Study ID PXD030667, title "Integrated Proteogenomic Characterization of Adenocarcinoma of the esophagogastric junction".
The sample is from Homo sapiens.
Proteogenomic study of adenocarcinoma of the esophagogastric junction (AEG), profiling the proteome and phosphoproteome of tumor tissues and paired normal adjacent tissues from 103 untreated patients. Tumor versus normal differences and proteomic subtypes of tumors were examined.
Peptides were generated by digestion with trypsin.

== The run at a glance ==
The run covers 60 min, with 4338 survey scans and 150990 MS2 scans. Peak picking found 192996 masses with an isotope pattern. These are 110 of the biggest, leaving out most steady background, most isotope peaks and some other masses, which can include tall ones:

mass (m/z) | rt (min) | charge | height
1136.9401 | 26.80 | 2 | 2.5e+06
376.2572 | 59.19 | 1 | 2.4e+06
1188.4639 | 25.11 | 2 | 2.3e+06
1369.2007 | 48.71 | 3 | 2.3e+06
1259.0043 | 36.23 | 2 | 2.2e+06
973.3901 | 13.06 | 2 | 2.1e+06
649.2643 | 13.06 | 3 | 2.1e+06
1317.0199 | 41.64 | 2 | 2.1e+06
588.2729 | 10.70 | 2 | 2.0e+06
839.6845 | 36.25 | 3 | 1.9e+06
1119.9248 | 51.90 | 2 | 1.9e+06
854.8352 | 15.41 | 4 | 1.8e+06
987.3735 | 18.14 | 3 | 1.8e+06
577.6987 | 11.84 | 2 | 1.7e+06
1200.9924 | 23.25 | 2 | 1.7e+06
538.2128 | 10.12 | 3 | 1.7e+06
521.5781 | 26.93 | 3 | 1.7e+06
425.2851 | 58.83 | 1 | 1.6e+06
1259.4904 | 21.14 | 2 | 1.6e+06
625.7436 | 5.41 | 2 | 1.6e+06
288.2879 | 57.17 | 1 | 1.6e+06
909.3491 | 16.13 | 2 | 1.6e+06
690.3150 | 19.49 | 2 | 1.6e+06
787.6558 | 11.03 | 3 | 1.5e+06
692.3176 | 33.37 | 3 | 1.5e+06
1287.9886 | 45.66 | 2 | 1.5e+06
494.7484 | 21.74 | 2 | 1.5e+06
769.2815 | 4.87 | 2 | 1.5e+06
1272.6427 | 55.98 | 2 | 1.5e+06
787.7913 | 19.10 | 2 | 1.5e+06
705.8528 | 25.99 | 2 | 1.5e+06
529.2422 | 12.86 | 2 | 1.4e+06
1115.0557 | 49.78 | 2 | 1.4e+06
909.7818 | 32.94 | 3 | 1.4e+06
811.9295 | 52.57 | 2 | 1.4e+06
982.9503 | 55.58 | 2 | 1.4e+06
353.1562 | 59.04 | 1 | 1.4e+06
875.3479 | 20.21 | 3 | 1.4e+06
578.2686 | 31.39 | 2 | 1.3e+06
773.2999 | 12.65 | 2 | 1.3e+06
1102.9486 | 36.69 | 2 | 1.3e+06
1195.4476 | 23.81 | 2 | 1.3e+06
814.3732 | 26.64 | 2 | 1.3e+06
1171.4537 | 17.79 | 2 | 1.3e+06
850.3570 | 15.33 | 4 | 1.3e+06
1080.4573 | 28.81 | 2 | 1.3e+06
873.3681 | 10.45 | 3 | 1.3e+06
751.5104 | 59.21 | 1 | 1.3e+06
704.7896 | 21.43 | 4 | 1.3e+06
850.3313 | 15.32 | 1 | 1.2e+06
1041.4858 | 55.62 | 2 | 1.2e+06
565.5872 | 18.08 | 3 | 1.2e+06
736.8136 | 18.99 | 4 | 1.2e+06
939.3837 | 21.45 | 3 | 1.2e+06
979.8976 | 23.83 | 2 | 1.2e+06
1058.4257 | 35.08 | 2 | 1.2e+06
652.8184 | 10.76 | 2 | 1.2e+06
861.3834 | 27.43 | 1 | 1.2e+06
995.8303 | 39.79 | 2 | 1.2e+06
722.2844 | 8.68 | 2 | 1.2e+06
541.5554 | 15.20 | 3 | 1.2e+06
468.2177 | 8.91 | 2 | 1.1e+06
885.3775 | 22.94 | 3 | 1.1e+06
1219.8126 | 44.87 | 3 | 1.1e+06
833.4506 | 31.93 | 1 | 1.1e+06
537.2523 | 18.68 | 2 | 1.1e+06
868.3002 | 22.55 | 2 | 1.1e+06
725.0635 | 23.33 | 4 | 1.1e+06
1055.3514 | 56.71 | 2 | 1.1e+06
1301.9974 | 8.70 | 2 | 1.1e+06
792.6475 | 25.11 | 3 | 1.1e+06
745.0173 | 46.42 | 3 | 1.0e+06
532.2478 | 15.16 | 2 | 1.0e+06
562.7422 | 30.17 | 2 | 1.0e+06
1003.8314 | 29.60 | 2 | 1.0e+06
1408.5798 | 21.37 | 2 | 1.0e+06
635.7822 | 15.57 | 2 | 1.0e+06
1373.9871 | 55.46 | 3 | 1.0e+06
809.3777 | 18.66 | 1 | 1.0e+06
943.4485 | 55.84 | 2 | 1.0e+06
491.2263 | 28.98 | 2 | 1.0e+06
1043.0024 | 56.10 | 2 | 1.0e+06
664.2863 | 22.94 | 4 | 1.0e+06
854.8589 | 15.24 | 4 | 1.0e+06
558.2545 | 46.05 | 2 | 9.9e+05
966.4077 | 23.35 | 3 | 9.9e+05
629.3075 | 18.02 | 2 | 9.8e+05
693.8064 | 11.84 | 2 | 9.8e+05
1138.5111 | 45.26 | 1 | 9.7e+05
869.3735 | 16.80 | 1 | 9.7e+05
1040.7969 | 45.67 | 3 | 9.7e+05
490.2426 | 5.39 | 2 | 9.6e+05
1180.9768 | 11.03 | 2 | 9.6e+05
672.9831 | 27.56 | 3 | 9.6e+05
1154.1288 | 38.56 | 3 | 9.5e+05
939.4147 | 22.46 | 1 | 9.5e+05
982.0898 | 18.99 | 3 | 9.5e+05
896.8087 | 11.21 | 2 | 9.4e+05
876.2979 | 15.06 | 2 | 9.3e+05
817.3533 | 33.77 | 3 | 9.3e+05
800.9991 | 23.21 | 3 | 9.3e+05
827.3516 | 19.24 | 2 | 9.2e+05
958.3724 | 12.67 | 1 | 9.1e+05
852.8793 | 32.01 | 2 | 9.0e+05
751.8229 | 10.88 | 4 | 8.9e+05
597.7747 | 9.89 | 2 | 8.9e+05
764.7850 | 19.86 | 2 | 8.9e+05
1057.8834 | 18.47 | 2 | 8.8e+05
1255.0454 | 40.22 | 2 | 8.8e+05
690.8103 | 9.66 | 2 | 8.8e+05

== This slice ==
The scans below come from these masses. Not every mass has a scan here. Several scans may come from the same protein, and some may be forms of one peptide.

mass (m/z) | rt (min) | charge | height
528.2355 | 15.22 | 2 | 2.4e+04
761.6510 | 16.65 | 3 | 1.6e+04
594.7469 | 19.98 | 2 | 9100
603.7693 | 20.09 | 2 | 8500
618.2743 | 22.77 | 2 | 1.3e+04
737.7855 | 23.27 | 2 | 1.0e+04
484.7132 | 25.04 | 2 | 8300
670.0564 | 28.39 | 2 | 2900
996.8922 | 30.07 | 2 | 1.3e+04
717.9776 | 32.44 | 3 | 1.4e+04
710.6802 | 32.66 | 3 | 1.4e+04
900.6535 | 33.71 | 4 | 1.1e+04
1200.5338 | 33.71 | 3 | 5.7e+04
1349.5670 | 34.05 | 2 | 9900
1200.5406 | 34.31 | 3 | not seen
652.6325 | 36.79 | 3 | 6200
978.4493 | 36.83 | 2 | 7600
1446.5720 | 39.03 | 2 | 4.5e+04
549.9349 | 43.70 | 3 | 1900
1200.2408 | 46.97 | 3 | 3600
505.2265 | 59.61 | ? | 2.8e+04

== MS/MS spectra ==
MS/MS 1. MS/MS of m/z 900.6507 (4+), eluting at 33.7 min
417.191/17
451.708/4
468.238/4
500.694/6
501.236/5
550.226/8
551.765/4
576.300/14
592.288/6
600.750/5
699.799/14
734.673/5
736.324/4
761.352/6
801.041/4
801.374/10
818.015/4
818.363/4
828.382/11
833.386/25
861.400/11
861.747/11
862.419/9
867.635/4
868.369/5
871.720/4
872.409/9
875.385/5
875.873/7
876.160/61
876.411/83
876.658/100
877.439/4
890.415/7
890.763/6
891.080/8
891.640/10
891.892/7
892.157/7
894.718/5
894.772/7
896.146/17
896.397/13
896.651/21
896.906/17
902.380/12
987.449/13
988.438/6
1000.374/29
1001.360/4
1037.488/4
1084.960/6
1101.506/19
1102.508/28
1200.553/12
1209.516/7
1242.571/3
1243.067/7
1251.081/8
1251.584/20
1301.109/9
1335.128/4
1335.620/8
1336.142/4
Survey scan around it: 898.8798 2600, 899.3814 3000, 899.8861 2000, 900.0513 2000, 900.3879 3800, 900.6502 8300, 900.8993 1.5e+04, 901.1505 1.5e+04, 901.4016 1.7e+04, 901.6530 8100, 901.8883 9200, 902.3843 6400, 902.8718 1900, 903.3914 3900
First choice: YRPENTPEPVSTSVSHYGAEPTTVS[+79.9663]PC[+57.0215]PSSSAK
Match probability: 90%
Matched peaks:
| m/z | ion |
|---|---|
| 417.191 | y8 2+ |
| 451.708 | y9-H3PO4 2+ |
| 500.694 | y9 2+ |
| 501.236 | y10-H3PO4 2+ |
| 550.226 | y10 2+ |
| 551.765 | y11-H3PO4 2+ |
| 576.300 | y6 |
| 592.288 | b10 2+ |
| 600.750 | y11 2+ |
| 699.799 | y13 2+ |
| 734.673 | b20 3+ |
| 736.324 | y7 |
| 761.352 | b6 |
| 833.386 | y8 |
| 871.720 | y25 3+ |
| 876.160 | parent-H3PO4 4+ |
| 876.411 | parent-H3PO4 4+ M+1 |
| 876.658 | parent-H3PO4 4+ M+2 |
| 896.146 | parent-H2O 4+ |
| 896.397 | parent-NH3 4+ |
| 896.651 | parent-NH3 4+ M+1 |
| 896.906 | parent-NH3 4+ M+2 |
| 987.449 | b8 |
| 1000.374 | y9 |
| 1101.506 | b20 2+ |
| 1102.508 | y11-H3PO4 |
| 1200.553 | b22 2+ |
| 1242.571 | b23-NH3 2+ |
| 1243.067 | b23-NH3 2+ M+1 |
| 1251.081 | b23 2+ |
| 1251.584 | b23 2+ M+1 |
| 1335.128 | b25-H3PO4 2+ |
| 1335.620 | b25-H3PO4 2+ M+1 |

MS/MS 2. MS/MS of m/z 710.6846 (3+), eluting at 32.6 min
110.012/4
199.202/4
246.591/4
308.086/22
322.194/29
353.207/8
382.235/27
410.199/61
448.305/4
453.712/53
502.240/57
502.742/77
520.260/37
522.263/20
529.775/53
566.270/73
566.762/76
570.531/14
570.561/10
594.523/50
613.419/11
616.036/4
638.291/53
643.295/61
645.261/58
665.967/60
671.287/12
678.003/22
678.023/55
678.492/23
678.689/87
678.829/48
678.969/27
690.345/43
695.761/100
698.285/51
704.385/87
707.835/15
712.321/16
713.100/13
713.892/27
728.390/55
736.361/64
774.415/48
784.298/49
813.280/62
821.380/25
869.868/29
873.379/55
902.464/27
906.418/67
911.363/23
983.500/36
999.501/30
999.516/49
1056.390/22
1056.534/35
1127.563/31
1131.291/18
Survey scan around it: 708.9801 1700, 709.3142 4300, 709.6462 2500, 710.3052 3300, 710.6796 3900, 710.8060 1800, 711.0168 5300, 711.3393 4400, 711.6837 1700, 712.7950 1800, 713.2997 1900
First choice: RRS[+79.9663]PESLPAGPGAAALEGGTR
Match probability: 85%
Runners-up: RRSPES[+79.9663]LPAGPGAAALEGGTR, 5%
Matched peaks (first sequence):
| m/z | ion |
|---|---|
| 382.235 | b3-H3PO4 |
| 453.712 | b7 2+ |
| 502.240 | b8 2+ |
| 520.260 | y12-NH3 2+ |
| 566.270 | b10 2+ |
| 643.295 | b12 2+ |
| 678.023 | parent-H3PO4 3+ |
| 678.829 | b13 2+ |
| 774.415 | y8 |
| 902.464 | y10 |
| 906.418 | b7 |
| 999.516 | y11 |
| 1056.534 | y12 |
| 1127.563 | y13 |

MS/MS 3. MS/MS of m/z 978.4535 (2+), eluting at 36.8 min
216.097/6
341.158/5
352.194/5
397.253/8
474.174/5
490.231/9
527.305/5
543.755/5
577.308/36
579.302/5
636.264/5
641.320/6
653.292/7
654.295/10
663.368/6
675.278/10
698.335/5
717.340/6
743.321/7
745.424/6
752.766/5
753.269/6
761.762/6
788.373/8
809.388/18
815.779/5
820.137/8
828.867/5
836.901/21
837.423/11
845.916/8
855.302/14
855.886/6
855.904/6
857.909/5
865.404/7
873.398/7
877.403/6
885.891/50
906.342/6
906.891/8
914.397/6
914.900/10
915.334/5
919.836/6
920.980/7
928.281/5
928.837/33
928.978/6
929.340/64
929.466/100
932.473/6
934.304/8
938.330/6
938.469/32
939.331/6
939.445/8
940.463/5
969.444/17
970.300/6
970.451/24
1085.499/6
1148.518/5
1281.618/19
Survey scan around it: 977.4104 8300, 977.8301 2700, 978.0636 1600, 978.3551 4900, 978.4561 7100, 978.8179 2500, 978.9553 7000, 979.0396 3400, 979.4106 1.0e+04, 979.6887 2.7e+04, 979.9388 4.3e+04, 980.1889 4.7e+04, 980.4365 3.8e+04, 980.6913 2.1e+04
First choice: KGPPQS[+79.9663]PVFEGVYNNSR
Match probability: 99%
Matched peaks:
| m/z | ion |
|---|---|
| 490.231 | y4 |
| 577.308 | b6-H3PO4 |
| 636.264 | y5-NH3 |
| 641.320 | y11 2+ |
| 653.292 | y5 |
| 675.278 | b6 |
| 788.373 | y14-H3PO4 2+ |
| 809.388 | y7 |
| 828.867 | y14-NH3 2+ |
| 836.901 | y15-H3PO4 2+ |
| 865.404 | y16-H3PO4 2+ |
| 885.891 | y15 2+ |
| 914.397 | y16 2+ |
| 914.900 | y16 2+ M+1 |
| 929.466 | parent-H3PO4 2+ |
| 969.444 | parent-H2O 2+ |
| 1085.499 | y9 |
| 1281.618 | y11 |

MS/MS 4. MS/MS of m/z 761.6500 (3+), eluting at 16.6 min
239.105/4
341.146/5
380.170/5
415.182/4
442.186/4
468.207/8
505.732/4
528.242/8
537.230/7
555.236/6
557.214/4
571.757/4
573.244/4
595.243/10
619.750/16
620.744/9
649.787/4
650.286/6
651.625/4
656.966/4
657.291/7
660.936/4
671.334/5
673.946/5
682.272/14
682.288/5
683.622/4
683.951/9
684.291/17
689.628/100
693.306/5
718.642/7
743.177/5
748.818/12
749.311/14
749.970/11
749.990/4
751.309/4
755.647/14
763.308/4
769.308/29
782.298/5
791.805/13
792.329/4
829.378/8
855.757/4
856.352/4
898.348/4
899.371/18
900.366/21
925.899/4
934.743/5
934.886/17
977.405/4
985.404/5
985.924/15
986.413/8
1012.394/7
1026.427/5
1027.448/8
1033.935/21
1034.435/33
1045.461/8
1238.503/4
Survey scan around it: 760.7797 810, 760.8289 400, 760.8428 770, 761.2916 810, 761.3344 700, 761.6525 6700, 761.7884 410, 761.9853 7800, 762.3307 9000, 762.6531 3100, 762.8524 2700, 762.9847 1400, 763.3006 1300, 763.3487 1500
First choice: SEPQSPTEELSEAETES[+79.9663]KPQ
Match probability: 65%
Runners-up: SEPQSPTEELSEAET[+79.9663]ESKPQ, 20%
Matched peaks (first sequence):
| m/z | ion |
|---|---|
| 442.186 | b4 |
| 671.334 | y6-H3PO4 |
| 689.628 | y18 3+ |
| 755.647 | parent-H2O 3+ |
| 769.308 | y6 |
| 856.352 | b8 |
| 898.348 | y7 |
| 985.404 | b9 |
| 1033.935 | y18 2+ |
| 1034.435 | y18 2+ M+1 |

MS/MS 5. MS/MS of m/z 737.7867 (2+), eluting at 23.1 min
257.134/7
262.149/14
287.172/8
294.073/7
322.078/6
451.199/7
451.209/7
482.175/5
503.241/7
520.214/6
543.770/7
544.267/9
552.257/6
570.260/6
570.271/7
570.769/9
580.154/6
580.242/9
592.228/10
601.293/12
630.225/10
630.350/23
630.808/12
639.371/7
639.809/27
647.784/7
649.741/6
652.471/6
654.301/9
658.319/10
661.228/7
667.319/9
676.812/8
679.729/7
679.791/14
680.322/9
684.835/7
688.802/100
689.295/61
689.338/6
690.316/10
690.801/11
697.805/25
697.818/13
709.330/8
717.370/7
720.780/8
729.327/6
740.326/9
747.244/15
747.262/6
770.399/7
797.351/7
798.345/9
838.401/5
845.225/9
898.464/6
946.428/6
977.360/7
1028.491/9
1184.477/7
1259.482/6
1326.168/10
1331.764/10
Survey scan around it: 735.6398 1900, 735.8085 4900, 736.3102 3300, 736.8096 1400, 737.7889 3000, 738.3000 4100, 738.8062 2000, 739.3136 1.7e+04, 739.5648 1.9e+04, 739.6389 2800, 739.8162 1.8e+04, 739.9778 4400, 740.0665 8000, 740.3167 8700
First choice: [-17.0265]-QGS[+79.9663]GRES[+79.9663]PSLASR
Match probability: 90%
Matched peaks:
| m/z | ion |
|---|---|
| 262.149 | y2 |
| 451.199 | b5-H3PO4 |
| 570.260 | y10 2+ |
| 580.242 | b6-H3PO4 |
| 630.350 | y6 |
| 688.802 | parent-H3PO4 2+ |
| 747.244 | b7-H3PO4 |
| 797.351 | y7 |

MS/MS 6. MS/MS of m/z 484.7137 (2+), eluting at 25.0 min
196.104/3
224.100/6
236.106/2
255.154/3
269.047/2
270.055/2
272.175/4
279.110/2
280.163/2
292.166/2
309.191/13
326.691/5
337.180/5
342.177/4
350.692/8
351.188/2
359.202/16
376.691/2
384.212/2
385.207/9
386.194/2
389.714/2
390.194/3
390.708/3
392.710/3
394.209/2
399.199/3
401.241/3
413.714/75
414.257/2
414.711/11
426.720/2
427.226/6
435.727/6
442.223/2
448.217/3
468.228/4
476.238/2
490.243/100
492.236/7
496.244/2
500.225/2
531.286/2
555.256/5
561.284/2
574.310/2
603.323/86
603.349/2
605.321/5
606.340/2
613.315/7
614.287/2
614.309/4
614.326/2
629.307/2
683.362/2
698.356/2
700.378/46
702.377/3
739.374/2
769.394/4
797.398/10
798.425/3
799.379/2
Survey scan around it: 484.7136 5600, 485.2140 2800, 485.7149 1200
First choice: TS[+79.9663]PIMSPR
Match probability: 80%
Runners-up: T[+79.9663]SPIMSPR, 15%
Matched peaks (first sequence):
| m/z | ion |
|---|---|
| 272.175 | y2 |
| 342.177 | y3-NH3 |
| 350.692 | y6 2+ |
| 359.202 | y3 |
| 385.207 | y7-H3PO4 2+ |
| 435.727 | parent-H3PO4 2+ |
| 490.243 | y4 |
| 603.323 | y5 |
| 700.378 | y6 |
| 769.394 | y7-H3PO4 |

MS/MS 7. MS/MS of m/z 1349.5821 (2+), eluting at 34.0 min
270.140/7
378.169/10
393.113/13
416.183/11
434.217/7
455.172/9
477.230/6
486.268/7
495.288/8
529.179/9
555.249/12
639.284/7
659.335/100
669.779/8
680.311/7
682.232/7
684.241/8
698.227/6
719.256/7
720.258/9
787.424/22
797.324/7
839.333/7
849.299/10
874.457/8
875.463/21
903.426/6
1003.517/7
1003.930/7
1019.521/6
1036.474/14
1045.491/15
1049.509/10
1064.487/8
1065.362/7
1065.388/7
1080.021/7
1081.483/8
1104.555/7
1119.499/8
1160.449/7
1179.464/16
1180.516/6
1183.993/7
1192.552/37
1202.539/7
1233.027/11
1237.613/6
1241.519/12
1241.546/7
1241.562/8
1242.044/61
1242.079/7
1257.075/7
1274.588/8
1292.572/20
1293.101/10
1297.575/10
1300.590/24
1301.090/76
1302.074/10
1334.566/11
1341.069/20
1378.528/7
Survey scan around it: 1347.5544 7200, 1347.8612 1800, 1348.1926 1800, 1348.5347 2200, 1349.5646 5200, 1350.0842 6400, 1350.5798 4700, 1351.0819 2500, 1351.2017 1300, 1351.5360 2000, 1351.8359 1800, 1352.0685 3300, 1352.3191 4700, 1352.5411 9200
First choice: SEPQS[+79.9663]PTEELSEAETESKPQTEGK
Match probability: 80%
Runners-up: S[+79.9663]EPQSPTEELSEAETESKPQTEGK, 5%
Matched peaks (first sequence):
| m/z | ion |
|---|---|
| 393.113 | int. PQS[+79.9663] |
| 434.217 | y4 |
| 659.335 | y6 |
| 720.258 | int. PQS[+79.9663]PTE |
| 787.424 | y7 |
| 874.457 | y8 |
| 1003.517 | y9 |
| 1036.474 | y19-H2O 2+ |
| 1045.491 | y19 2+ |
| 1065.388 | b9 |
| 1080.021 | y20-H3PO4 2+ |
| 1104.555 | y10 |
| 1160.449 | b10-H2O |
| 1183.993 | y21-H2O 2+ |
| 1192.552 | y22-H3PO4 2+ |
| 1233.027 | y22-NH3 2+ |
| 1241.546 | y22 2+ |
| 1257.075 | y23-H3PO4 2+ |
| 1297.575 | y23-NH3 2+ |
| 1300.590 | parent-H3PO4 2+ |
| 1341.069 | parent-NH3 2+ |

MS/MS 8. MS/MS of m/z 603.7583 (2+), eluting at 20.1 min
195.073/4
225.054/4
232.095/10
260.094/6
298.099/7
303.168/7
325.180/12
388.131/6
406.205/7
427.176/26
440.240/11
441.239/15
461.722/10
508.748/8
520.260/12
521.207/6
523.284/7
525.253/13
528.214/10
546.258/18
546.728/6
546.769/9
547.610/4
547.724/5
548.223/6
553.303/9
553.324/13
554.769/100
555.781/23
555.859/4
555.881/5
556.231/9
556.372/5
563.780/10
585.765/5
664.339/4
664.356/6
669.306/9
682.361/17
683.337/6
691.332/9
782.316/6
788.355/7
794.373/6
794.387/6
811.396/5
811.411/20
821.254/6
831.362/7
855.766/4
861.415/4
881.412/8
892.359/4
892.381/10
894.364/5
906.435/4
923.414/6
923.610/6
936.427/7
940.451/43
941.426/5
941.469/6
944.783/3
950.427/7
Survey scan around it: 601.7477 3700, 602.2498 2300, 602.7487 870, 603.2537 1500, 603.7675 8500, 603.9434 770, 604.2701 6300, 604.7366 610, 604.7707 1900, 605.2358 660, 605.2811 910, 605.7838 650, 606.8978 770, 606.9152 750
First choice: S[+79.9663]VEEELHQR
Match probability: 99%
Matched peaks:
| m/z | ion |
|---|---|
| 406.205 | y6 2+ |
| 427.176 | b4-H3PO4 |
| 440.240 | y3 |
| 461.722 | y7-H2O 2+ |
| 520.260 | y8 2+ |
| 553.324 | y4 |
| 554.769 | parent-H3PO4 2+ |
| 556.231 | b5-H3PO4 |
| 664.356 | y5-H2O |
| 669.306 | b6-H3PO4 |
| 682.361 | y5 |
| 794.373 | y6-NH3 |
| 811.411 | y6 |
| 923.414 | y7-NH3 |
| 940.451 | y7 |

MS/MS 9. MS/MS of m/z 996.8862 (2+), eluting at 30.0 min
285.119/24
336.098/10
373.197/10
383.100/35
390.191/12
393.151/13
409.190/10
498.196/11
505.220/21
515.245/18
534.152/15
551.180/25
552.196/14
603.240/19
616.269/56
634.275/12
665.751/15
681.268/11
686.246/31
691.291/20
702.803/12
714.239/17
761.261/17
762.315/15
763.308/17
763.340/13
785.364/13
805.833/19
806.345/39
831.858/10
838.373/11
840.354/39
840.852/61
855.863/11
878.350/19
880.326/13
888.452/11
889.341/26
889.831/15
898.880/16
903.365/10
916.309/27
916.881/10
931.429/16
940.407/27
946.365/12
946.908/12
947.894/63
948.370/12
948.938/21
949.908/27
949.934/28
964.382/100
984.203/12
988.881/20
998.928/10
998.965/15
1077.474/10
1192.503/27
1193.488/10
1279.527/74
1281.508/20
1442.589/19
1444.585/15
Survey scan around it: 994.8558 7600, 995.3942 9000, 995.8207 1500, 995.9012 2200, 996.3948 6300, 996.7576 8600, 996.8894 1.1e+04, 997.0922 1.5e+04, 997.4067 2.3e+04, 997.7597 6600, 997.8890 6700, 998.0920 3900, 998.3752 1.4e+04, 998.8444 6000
First choice: TNS[+79.9663]PAYSDISDAGEDGEGK
Match probability: 99%
Matched peaks:
| m/z | ion |
|---|---|
| 285.119 | b3-H3PO4 |
| 383.100 | b3 |
| 390.191 | y4 |
| 505.220 | y5 |
| 534.152 | b5-NH3 |
| 551.180 | b5 |
| 616.269 | b6-H3PO4 |
| 634.275 | y6 |
| 691.291 | y7 |
| 714.239 | b6 |
| 762.315 | y8 |
| 805.833 | y16 2+ |
| 840.354 | y17-H3PO4 2+ |
| 840.852 | y17-H3PO4 2+ M+1 |
| 880.326 | y17-H2O 2+ |
| 889.341 | y17 2+ |
| 916.309 | b8 |
| 931.429 | b9-H3PO4 |
| 946.365 | y18 2+ |
| 947.894 | parent-H3PO4 2+ |
| 964.382 | y10 |
| 1077.474 | y11 |
| 1192.503 | y12 |
| 1279.527 | y13 |
| 1442.589 | y14 |

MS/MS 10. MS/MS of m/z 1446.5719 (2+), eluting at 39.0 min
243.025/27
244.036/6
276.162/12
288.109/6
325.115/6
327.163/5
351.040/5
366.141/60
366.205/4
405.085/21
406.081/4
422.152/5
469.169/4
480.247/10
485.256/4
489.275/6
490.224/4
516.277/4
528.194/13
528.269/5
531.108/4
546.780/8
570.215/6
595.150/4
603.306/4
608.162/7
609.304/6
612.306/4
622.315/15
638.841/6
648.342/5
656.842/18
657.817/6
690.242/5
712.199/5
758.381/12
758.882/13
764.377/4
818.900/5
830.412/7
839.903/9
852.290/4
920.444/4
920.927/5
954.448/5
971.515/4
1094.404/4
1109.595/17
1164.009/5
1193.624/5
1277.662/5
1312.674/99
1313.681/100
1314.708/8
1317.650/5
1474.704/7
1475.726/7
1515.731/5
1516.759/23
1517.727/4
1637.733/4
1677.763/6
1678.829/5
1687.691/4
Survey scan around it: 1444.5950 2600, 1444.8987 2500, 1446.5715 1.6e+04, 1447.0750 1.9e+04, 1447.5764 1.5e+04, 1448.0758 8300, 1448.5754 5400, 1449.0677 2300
First choice: unknown

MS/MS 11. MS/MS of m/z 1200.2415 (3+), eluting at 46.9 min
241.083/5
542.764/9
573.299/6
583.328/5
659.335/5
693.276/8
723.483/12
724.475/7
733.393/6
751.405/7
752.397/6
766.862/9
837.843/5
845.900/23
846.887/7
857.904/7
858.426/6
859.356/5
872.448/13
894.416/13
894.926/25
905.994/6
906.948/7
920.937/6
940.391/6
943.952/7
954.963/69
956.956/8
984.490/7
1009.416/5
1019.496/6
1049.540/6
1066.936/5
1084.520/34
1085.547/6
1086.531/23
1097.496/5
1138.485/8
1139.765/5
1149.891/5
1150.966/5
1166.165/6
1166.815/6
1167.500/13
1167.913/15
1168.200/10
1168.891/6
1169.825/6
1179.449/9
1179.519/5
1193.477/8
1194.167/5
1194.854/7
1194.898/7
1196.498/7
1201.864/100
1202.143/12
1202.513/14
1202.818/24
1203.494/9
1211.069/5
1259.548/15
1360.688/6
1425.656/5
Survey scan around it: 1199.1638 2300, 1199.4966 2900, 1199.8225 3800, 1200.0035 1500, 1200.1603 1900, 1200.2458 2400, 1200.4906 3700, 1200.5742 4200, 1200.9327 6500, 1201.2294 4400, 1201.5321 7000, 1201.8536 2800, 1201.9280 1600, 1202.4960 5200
First choice: EDKPPLAPSGGTEGPEQPPPPC[+57.0215]PSQTGS[+79.9663]PPVGLIK
Match probability: 45%
Runners-up: EDKPPLAPSGGTEGPEQPPPPC[+57.0215]PSQT[+79.9663]GSPPVGLIK, 10%; EDKPPLAPSGGTEGPEQPPPPC[+57.0215]PS[+79.9663]QTGSPPVGLIK, 5%
Matched peaks (first sequence):
| m/z | ion |
|---|---|
| 583.328 | y12-H3PO4 2+ |
| 723.483 | y7 |
| 733.393 | b7-H2O |
| 751.405 | b7 |
| 845.900 | b17 2+ |
| 857.904 | y16 2+ |
| 872.448 | y8-H2O |
| 894.416 | b18 2+ |
| 905.994 | y18-H3PO4 2+ |
| 954.963 | y18 2+ |
| 1049.540 | b11 |
| 1360.688 | y13 |

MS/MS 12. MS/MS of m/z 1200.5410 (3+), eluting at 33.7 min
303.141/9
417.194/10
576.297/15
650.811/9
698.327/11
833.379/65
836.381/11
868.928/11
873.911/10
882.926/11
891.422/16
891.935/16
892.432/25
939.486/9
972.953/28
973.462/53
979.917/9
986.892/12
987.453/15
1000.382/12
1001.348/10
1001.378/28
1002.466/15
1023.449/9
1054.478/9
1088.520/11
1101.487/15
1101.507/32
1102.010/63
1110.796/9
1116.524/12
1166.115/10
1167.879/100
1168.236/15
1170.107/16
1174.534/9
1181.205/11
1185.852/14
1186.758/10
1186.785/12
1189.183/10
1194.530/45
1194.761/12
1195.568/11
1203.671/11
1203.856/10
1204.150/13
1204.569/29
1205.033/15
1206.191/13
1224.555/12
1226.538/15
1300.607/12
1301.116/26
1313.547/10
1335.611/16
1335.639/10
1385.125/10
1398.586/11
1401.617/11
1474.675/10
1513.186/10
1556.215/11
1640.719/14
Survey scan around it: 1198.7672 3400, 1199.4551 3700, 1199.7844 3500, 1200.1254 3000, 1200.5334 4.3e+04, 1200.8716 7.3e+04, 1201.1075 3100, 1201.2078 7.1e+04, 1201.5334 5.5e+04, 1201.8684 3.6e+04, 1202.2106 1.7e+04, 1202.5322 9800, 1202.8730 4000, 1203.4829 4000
Same neutral mass as scan 1, in a different charge state and at about the same time. The peaks in common include scan 1's b8, b20 2+, y6, y8, y8 2+ and y9.
First choice: YRPENTPEPVSTSVSHYGAEPTTVS[+79.9663]PC[+57.0215]PSSSAK
Match probability: 85%
Matched peaks:
| m/z | ion |
|---|---|
| 303.141 | b2-NH3 |
| 417.194 | y8 2+ |
| 576.297 | y6 |
| 650.811 | y13-H3PO4 2+ |
| 833.379 | y8 |
| 891.422 | b16 2+ |
| 972.953 | b17 2+ |
| 973.462 | b17 2+ M+1 |
| 987.453 | b8 |
| 1000.382 | y9 |
| 1101.507 | b20 2+ |
| 1102.010 | b20 2+ M+1 |
| 1116.524 | y22-H3PO4 2+ |
| 1167.879 | parent-H3PO4 3+ |
| 1194.530 | parent-H2O 3+ |
| 1300.607 | b24 2+ |
| 1301.116 | b24 2+ M+1 |
| 1398.586 | y13 |
| 1640.719 | y31 2+ |

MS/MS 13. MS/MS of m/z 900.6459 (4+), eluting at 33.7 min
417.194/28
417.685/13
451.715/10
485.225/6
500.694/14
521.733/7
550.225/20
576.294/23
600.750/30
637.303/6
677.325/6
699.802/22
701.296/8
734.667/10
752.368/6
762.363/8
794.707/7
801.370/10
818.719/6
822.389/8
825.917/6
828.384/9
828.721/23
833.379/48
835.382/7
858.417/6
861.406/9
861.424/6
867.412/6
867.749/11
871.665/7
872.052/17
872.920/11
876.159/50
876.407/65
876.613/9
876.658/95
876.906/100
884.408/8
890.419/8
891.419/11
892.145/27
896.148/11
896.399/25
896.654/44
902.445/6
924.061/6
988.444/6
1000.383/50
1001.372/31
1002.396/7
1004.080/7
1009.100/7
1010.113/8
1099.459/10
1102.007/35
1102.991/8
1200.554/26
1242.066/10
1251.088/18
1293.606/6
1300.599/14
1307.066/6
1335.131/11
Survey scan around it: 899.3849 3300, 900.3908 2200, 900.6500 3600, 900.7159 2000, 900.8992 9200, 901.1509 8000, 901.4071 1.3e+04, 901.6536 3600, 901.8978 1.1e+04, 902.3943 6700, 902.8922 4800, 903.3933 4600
Same precursor as scan 1 and at about the same time. Recurring here: scan 1's y6, y8, y8 2+, y9, y9 2+, y10 2+, y11 2+ and y13 2+.
First choice: YRPENTPEPVSTSVSHYGAEPTTVS[+79.9663]PC[+57.0215]PSSSAK
Match probability: 90%
Matched peaks:
| m/z | ion |
|---|---|
| 417.194 | y8 2+ |
| 485.225 | b8-H2O 2+ |
| 500.694 | y9 2+ |
| 550.225 | y10 2+ |
| 576.294 | y6 |
| 600.750 | y11 2+ |
| 677.325 | b12-H2O 2+ |
| 699.802 | y13 2+ |
| 734.667 | b20 3+ |
| 833.379 | y8 |
| 858.417 | b7 |
| 867.412 | b24 3+ |
| 867.749 | b24 3+ M+1 |
| 876.159 | parent-H3PO4 4+ |
| 876.407 | parent-H3PO4 4+ M+1 |
| 876.658 | parent-H3PO4 4+ M+2 |
| 876.906 | parent-H3PO4 4+ M+3 |
| 891.419 | b16 2+ |
| 896.148 | parent-H2O 4+ |
| 896.399 | parent-NH3 4+ |
| 896.654 | parent-NH3 4+ M+1 |
| 1000.383 | y9 |
| 1099.459 | y10 |
| 1200.554 | b22 2+ |
| 1242.066 | b23-H2O 2+ |
| 1251.088 | b23 2+ |
| 1300.599 | b24 2+ |
| 1307.066 | y25 2+ |
| 1335.131 | b25-H3PO4 2+ |

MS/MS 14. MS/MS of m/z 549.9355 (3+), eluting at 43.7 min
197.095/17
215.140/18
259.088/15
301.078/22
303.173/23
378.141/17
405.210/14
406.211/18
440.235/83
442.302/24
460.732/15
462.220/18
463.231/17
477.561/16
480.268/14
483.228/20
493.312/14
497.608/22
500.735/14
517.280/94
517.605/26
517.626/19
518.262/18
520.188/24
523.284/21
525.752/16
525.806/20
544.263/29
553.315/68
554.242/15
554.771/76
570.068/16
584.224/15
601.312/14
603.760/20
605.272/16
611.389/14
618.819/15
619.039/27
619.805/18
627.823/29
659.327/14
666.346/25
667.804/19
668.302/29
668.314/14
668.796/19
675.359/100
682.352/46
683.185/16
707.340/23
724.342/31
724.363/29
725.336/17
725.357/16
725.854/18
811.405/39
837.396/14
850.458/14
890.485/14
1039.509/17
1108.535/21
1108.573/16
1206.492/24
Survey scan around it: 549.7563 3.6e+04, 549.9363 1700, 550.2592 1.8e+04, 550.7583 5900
Against scan 8, this peptide measures about 441.28 Da heavier. The peaks in common include scan 8's y3, y4, y5, y6 and y6 2+.
First choice: SLLKS[+79.9663]VEEELHQR
Match probability: 99%
Matched peaks:
| m/z | ion |
|---|---|
| 303.173 | y2 |
| 406.211 | y6 2+ |
| 440.235 | y3 |
| 442.302 | b4 |
| 462.220 | y7-NH3 2+ |
| 517.280 | parent-H3PO4 3+ |
| 544.263 | parent-NH3 3+ |
| 553.315 | y4 |
| 554.771 | y9-H3PO4 2+ |
| 603.760 | y9 2+ |
| 618.819 | y10-H3PO4 2+ |
| 667.804 | y10 2+ |
| 668.302 | y10 2+ M+1 |
| 675.359 | y11-H3PO4 2+ |
| 682.352 | y5 |
| 724.342 | y11 2+ |
| 811.405 | y6 |
| 837.396 | b7 |
| 1039.509 | y8 |
| 1108.535 | y9-H3PO4 |
| 1206.492 | y9 |

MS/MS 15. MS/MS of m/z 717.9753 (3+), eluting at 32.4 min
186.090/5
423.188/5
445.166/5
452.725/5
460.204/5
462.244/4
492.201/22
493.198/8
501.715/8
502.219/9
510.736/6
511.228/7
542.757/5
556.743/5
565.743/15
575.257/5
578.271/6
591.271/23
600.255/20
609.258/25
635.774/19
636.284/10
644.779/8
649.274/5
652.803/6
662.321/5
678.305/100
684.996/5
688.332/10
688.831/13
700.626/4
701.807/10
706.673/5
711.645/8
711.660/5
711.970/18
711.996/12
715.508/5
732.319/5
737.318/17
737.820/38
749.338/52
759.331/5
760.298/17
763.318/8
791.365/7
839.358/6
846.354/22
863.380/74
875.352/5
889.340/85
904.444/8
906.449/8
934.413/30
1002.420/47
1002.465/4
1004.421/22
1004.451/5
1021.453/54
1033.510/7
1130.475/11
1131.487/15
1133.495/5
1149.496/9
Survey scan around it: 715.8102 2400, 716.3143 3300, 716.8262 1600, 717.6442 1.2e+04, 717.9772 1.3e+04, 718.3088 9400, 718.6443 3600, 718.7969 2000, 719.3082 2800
First choice: IHVS[+79.9663]DQELQSANASVDDSR with an M+1 precursor
Match probability: 90%
Matched peaks:
| m/z | ion |
|---|---|
| 423.188 | y8-H2O 2+ |
| 452.725 | b8-H3PO4 2+ |
| 492.201 | y4 |
| 493.198 | b8-NH3 2+ |
| 501.715 | b8 2+ |
| 502.219 | y10-H2O 2+ |
| 511.228 | y10 2+ |
| 556.743 | b9-H2O 2+ |
| 565.743 | b9 2+ |
| 575.257 | y11 2+ |
| 591.271 | y5 |
| 600.255 | b10-H2O 2+ |
| 609.258 | b10 2+ |
| 635.774 | b11-H2O 2+ |
| 644.779 | b11 2+ |
| 652.803 | b12-H3PO4 2+ |
| 662.321 | b6-H3PO4 |
| 678.305 | y6 |
| 684.996 | parent-H3PO4 3+ |
| 688.332 | b13-H3PO4 2+ |
| 688.831 | b13-H3PO4 2+ M+1 |
| 701.807 | b12 2+ |
| 711.645 | parent-H2O 3+ |
| 711.970 | parent-NH3 3+ |
| 732.319 | y7-NH3 |
| 737.318 | b13 2+ |
| 737.820 | b13 2+ M+1 |
| 749.338 | y7 |
| 760.298 | b6 |
| 791.365 | b7-H3PO4 |
| 846.354 | y8-NH3 |
| 863.380 | y8 |
| 889.340 | b7 |
| 904.444 | b8-H3PO4 |
| 934.413 | y9 |
| 1002.420 | b8 |
| 1004.421 | y10-NH3 |
| 1021.453 | y10 |
| 1130.475 | b9 |
| 1131.487 | y11-H2O |
| 1149.496 | y11 |

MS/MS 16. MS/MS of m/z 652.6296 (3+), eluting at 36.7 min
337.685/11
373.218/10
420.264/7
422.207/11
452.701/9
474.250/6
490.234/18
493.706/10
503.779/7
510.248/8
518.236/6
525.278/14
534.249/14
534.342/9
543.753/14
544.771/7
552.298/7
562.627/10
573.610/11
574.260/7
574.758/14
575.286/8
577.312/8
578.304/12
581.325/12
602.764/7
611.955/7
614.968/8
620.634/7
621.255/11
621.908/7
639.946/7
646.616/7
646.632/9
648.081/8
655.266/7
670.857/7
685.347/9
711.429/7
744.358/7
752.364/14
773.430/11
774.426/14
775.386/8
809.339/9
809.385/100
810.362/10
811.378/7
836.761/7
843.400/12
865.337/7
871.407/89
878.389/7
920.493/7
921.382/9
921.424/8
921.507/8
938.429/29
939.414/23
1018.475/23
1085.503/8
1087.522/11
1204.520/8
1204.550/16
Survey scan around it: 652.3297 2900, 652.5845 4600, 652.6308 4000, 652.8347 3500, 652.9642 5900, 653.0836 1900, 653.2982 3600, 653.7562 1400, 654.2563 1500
The same neutral mass as scan 3, at another charge and at about the same time. The peaks in common include scan 3's y4, y7 and y9.
First choice: KGPPQS[+79.9663]PVFEGVYNNSR
Match probability: 90%
Matched peaks:
| m/z | ion |
|---|---|
| 337.685 | b7-H3PO4 2+ |
| 490.234 | y4 |
| 525.278 | b10-H3PO4 2+ |
| 534.249 | y9-H2O 2+ |
| 574.260 | b10 2+ |
| 577.312 | b6-H3PO4 |
| 602.764 | b11 2+ |
| 646.632 | parent-H2O 3+ |
| 752.364 | y6 |
| 773.430 | b8-H3PO4 |
| 809.385 | y7 |
| 871.407 | b8 |
| 920.493 | b9-H3PO4 |
| 938.429 | y8 |
| 1018.475 | b9 |
| 1085.503 | y9 |
| 1204.550 | b11 |

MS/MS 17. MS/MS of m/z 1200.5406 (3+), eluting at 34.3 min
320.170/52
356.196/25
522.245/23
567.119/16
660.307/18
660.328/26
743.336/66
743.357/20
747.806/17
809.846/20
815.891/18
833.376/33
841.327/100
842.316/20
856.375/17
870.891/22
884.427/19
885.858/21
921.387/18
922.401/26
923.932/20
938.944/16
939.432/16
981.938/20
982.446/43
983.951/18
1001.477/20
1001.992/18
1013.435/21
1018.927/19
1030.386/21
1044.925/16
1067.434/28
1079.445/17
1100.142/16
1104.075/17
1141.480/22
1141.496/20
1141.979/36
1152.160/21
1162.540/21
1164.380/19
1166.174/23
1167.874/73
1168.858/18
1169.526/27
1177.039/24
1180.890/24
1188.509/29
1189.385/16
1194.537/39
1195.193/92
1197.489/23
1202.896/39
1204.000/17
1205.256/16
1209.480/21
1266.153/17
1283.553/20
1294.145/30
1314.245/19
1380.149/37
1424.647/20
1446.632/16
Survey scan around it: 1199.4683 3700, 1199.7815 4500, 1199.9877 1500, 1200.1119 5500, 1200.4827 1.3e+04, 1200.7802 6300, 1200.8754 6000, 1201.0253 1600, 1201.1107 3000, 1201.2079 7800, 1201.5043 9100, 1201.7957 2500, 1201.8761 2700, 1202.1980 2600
First choice: YRPENT[+79.9663]PEPVSTSVSHYGAEPTTVSPC[+57.0215]PSSSAK
Match probability: 60%
Matched peaks:
| m/z | ion |
|---|---|
| 320.170 | b2 |
| 660.307 | b5 |
| 743.357 | b6-H3PO4 |
| 833.376 | y8 |
| 841.327 | b6 |
| 922.401 | b16-H2O 2+ |
| 981.938 | y19 2+ |
| 982.446 | y19 2+ M+1 |
| 1001.477 | y10-H2O |
| 1067.434 | b8 |
| 1141.496 | b20 2+ |
| 1167.874 | parent-H3PO4 3+ |
| 1194.537 | parent-H2O 3+ |
| 1380.149 | y27 2+ |

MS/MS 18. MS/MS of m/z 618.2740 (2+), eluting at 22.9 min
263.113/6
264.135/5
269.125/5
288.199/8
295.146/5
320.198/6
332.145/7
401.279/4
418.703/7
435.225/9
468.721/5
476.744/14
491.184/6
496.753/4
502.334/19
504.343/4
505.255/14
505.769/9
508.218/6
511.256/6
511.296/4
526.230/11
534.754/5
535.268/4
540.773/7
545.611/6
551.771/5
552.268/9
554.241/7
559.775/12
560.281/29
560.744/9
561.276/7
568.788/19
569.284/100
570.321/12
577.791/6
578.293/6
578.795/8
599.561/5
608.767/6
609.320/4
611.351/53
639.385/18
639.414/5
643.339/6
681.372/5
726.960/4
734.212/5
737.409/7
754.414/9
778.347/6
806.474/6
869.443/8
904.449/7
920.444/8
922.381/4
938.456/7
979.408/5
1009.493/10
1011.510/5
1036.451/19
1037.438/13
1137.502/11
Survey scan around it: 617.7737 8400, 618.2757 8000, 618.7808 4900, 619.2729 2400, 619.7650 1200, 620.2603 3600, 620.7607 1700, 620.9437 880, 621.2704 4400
First choice: GAGT[+79.9663]DDHTLIR
Match probability: 99%
Matched peaks:
| m/z | ion |
|---|---|
| 269.125 | b4-H3PO4 |
| 288.199 | y2 |
| 320.198 | y5 2+ |
| 401.279 | y3 |
| 435.225 | y7 2+ |
| 476.744 | y8-H3PO4 2+ |
| 502.334 | y4 |
| 505.255 | y9-H3PO4 2+ |
| 540.773 | y10-H3PO4 2+ |
| 554.241 | y9 2+ |
| 569.284 | parent-H3PO4 2+ |
| 639.385 | y5 |
| 734.212 | b7 |
| 754.414 | y6 |
| 869.443 | y7 |
| 1009.493 | y9-H3PO4 |

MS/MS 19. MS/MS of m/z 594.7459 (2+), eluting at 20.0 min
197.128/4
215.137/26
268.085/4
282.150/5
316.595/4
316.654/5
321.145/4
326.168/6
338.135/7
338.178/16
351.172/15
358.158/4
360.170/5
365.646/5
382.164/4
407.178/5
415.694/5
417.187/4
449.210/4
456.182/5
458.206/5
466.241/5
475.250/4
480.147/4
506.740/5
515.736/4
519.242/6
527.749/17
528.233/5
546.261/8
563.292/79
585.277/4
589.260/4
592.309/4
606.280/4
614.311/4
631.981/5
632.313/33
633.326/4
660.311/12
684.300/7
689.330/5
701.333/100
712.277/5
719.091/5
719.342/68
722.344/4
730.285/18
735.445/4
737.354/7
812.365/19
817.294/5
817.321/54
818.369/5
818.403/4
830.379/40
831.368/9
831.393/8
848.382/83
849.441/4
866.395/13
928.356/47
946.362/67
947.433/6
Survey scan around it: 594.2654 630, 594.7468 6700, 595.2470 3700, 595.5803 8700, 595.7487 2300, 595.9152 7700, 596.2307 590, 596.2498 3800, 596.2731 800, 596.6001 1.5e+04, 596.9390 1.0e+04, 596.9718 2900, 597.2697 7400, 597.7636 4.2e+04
First choice: EIESS[+79.9663]PQYR
Match probability: 99%
Matched peaks:
| m/z | ion |
|---|---|
| 215.137 | a2 |
| 282.150 | y4 2+ |
| 338.178 | y2 |
| 360.170 | y6-H3PO4 2+ |
| 365.646 | y5 2+ |
| 449.210 | y3-NH3 |
| 466.241 | y3 |
| 480.147 | int. SS[+79.9663]PQ |
| 528.233 | b5-H3PO4 |
| 546.261 | y4-NH3 |
| 563.292 | y4 |
| 632.313 | y5-H3PO4 |
| 712.277 | y5-H2O |
| 719.342 | y6-H3PO4 |
| 730.285 | y5 |
| 817.321 | y6 |
| 848.382 | y7-H3PO4 |
| 928.356 | y7-H2O |
| 946.362 | y7 |

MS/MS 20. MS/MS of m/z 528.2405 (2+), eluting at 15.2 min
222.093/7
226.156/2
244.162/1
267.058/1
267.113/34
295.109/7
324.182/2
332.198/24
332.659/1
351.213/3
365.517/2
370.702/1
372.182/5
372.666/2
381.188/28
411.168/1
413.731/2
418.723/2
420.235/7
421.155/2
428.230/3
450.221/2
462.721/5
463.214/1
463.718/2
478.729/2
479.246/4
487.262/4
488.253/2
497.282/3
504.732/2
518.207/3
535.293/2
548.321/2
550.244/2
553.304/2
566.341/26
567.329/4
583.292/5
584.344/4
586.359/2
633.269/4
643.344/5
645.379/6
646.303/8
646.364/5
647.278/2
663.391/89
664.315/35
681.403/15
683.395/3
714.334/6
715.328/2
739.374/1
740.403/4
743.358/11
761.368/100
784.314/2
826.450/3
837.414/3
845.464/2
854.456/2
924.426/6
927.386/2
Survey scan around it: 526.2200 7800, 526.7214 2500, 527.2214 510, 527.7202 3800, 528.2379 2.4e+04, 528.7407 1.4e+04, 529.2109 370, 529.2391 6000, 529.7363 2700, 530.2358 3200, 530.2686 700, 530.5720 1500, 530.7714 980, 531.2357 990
First choice: MYPPRS[+79.9663]PK
Match probability: 99%
Matched peaks:
| m/z | ion |
|---|---|
| 226.156 | y2-H2O |
| 244.162 | y2 |
| 267.113 | a2 |
| 295.109 | b2 |
| 332.198 | y6-H3PO4 2+ |
| 332.659 | y5 2+ |
| 351.213 | int. PPR |
| 372.182 | y6-H2O 2+ |
| 381.188 | y6 2+ |
| 411.168 | y3 |
| 413.731 | y7-H3PO4 2+ |
| 421.155 | int. PRS[+79.9663] |
| 462.721 | y7 2+ |
| 479.246 | parent-H3PO4 2+ |
| 518.207 | int. PPRS[+79.9663] |
| 550.244 | y4-NH3 |
| 566.341 | y5-H3PO4 |
| 646.303 | y5-H2O |
| 647.278 | y5-NH3 |
| 663.391 | y6-H3PO4 |
| 664.315 | y5 |
| 714.334 | b6-H3PO4 |
| 743.358 | y6-H2O |
| 761.368 | y6 |
| 826.450 | y7-H3PO4 |
| 924.426 | y7 |

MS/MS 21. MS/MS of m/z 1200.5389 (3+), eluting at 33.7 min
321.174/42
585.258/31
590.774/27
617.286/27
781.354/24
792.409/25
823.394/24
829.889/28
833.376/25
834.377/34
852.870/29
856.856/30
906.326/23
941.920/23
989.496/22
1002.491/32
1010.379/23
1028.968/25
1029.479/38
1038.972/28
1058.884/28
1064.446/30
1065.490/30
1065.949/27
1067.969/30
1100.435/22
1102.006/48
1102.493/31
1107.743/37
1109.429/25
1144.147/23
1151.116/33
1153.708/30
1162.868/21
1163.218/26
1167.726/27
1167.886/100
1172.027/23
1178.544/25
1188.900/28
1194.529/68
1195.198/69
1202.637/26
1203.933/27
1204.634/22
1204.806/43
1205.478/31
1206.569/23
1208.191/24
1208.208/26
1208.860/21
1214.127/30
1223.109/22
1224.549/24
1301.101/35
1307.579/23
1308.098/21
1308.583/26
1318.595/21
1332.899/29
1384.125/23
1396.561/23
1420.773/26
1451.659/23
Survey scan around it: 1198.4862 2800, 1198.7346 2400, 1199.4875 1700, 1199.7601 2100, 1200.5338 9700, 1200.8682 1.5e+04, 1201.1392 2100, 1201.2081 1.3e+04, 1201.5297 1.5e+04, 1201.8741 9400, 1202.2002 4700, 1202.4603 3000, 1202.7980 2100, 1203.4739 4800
First choice: YRPENTPEPVSTSVSHYGAEPTTVS[+79.9663]PC[+57.0215]PSSSAK
Match probability: 30%
Runners-up: YRPENT[+79.9663]PEPVSTSVSHYGAEPTTVSPC[+57.0215]PSSSAK, 10%; YRPENTPEPVSTSVSHY[+79.9663]GAEPTTVSPC[+57.0215]PSSSAK, 5%
Matched peaks (first sequence):
| m/z | ion |
|---|---|
| 833.376 | y8 |
| 1167.886 | parent-H3PO4 3+ |
| 1194.529 | parent-H2O 3+ |
| 1384.125 | b25 2+ |

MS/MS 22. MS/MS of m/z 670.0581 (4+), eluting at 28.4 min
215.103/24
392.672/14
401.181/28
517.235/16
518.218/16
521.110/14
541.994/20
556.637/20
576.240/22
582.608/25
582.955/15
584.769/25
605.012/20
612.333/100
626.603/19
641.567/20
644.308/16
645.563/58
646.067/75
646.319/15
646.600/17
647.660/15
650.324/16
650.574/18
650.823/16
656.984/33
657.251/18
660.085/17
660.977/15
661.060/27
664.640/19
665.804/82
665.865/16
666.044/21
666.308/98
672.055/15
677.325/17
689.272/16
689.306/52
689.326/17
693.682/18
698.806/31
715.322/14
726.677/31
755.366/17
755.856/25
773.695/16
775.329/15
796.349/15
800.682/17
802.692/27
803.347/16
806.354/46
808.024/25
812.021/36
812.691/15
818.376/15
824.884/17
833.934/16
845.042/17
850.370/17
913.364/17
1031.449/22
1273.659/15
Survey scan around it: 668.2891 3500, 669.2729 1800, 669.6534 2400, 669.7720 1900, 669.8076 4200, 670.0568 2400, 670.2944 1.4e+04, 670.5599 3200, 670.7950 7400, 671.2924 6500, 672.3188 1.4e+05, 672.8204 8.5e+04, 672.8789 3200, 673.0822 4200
First choice: KQDEYHMVHLVC[+57.0215]TSRT[+79.9663]PPSSPK
Match probability: 55%
Runners-up: KQDEYHMVHLVC[+57.0215]TS[+79.9663]RTPPSSPK, 20%; KQDEYHMVHLVC[+57.0215]T[+79.9663]SRTPPSSPK, 10%
Matched peaks (first sequence):
| m/z | ion |
|---|---|
| 392.672 | b6-NH3 2+ |
| 401.181 | b6 2+ |
| 576.240 | b9-NH3 2+ |
| 582.608 | y15 3+ |
| 584.769 | b9 2+ |
| 612.333 | y6 |
| 645.563 | parent-H3PO4 4+ |
| 665.804 | parent-NH3 4+ |
| 689.306 | b16 3+ |
| 698.806 | y12 2+ |
| 755.366 | y13 2+ |
| 775.329 | y7-H2O |
| 812.021 | b20 3+ |
| 850.370 | y21 3+ |
| 1031.449 | b8 |

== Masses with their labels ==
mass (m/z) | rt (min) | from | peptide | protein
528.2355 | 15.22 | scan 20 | MYPPRS[+79.9663]PK | ATXN2L
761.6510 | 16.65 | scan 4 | SEPQSPTEELSEAETES[+79.9663]KPQ (site uncertain) | SNX19
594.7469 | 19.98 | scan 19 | EIESS[+79.9663]PQYR | ATXN2L
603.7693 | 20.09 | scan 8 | S[+79.9663]VEEELHQR | MAP4K3
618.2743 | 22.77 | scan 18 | GAGT[+79.9663]DDHTLIR | ANXA5
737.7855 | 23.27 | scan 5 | [-17.0265]-QGS[+79.9663]GRES[+79.9663]PSLASR | ATXN2L
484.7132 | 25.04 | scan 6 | TS[+79.9663]PIMSPR (site uncertain) | NFATC2
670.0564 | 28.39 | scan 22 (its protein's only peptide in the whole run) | KQDEYHMVHLVC[+57.0215]TSRT[+79.9663]PPSSPK (site uncertain) | HERPUD2 (rests on one peptide)
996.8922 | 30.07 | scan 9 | TNS[+79.9663]PAYSDISDAGEDGEGK | ZNF609
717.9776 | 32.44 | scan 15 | IHVS[+79.9663]DQELQSANASVDDSR with an M+1 precursor | UBA1
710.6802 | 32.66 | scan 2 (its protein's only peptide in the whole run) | RRS[+79.9663]PESLPAGPGAAALEGGTR (site uncertain) | CYS1 (rests on one peptide)
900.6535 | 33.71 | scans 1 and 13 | YRPENTPEPVSTSVSHYGAEPTTVS[+79.9663]PC[+57.0215]PSSSAK | YES1
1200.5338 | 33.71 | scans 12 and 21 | YRPENTPEPVSTSVSHYGAEPTTVS[+79.9663]PC[+57.0215]PSSSAK | YES1
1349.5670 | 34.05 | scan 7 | SEPQS[+79.9663]PTEELSEAETESKPQTEGK (site uncertain) | SNX19
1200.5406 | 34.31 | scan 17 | YRPENT[+79.9663]PEPVSTSVSHYGAEPTTVSPC[+57.0215]PSSSAK (uncertain) | YES1, if the peptide is right
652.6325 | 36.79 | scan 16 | KGPPQS[+79.9663]PVFEGVYNNSR | ATXN2L
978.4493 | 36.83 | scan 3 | KGPPQS[+79.9663]PVFEGVYNNSR | ATXN2L
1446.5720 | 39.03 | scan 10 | unlabelled | -
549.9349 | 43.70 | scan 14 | SLLKS[+79.9663]VEEELHQR | MAP4K3
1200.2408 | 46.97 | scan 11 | EDKPPLAPSGGTEGPEQPPPPC[+57.0215]PSQTGS[+79.9663]PPVGLIK (only a guess) | ATXN2L, if the peptide is right
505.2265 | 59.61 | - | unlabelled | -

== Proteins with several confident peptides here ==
- Scans 3, 5, 16, 19 and 20: 4 peptides of Ataxin-2-like protein (ATXN2L, Q8WWM7). These scans cover residues 106-122, 302-310, 333-345 and 444-451 of its 1075 residues. Scan 11 may belong here too.
- Scans 4 and 7: 2 peptides of Sorting nexin-19 (SNX19, Q92543). These scans cover residues 695-718 of its 992 residues.
- Scans 8 and 14: 2 peptides of Mitogen-activated protein kinase kinase kinase kinase 3 (MAP4K3, Q8IVH8). These scans cover residues 394-406 of its 894 residues.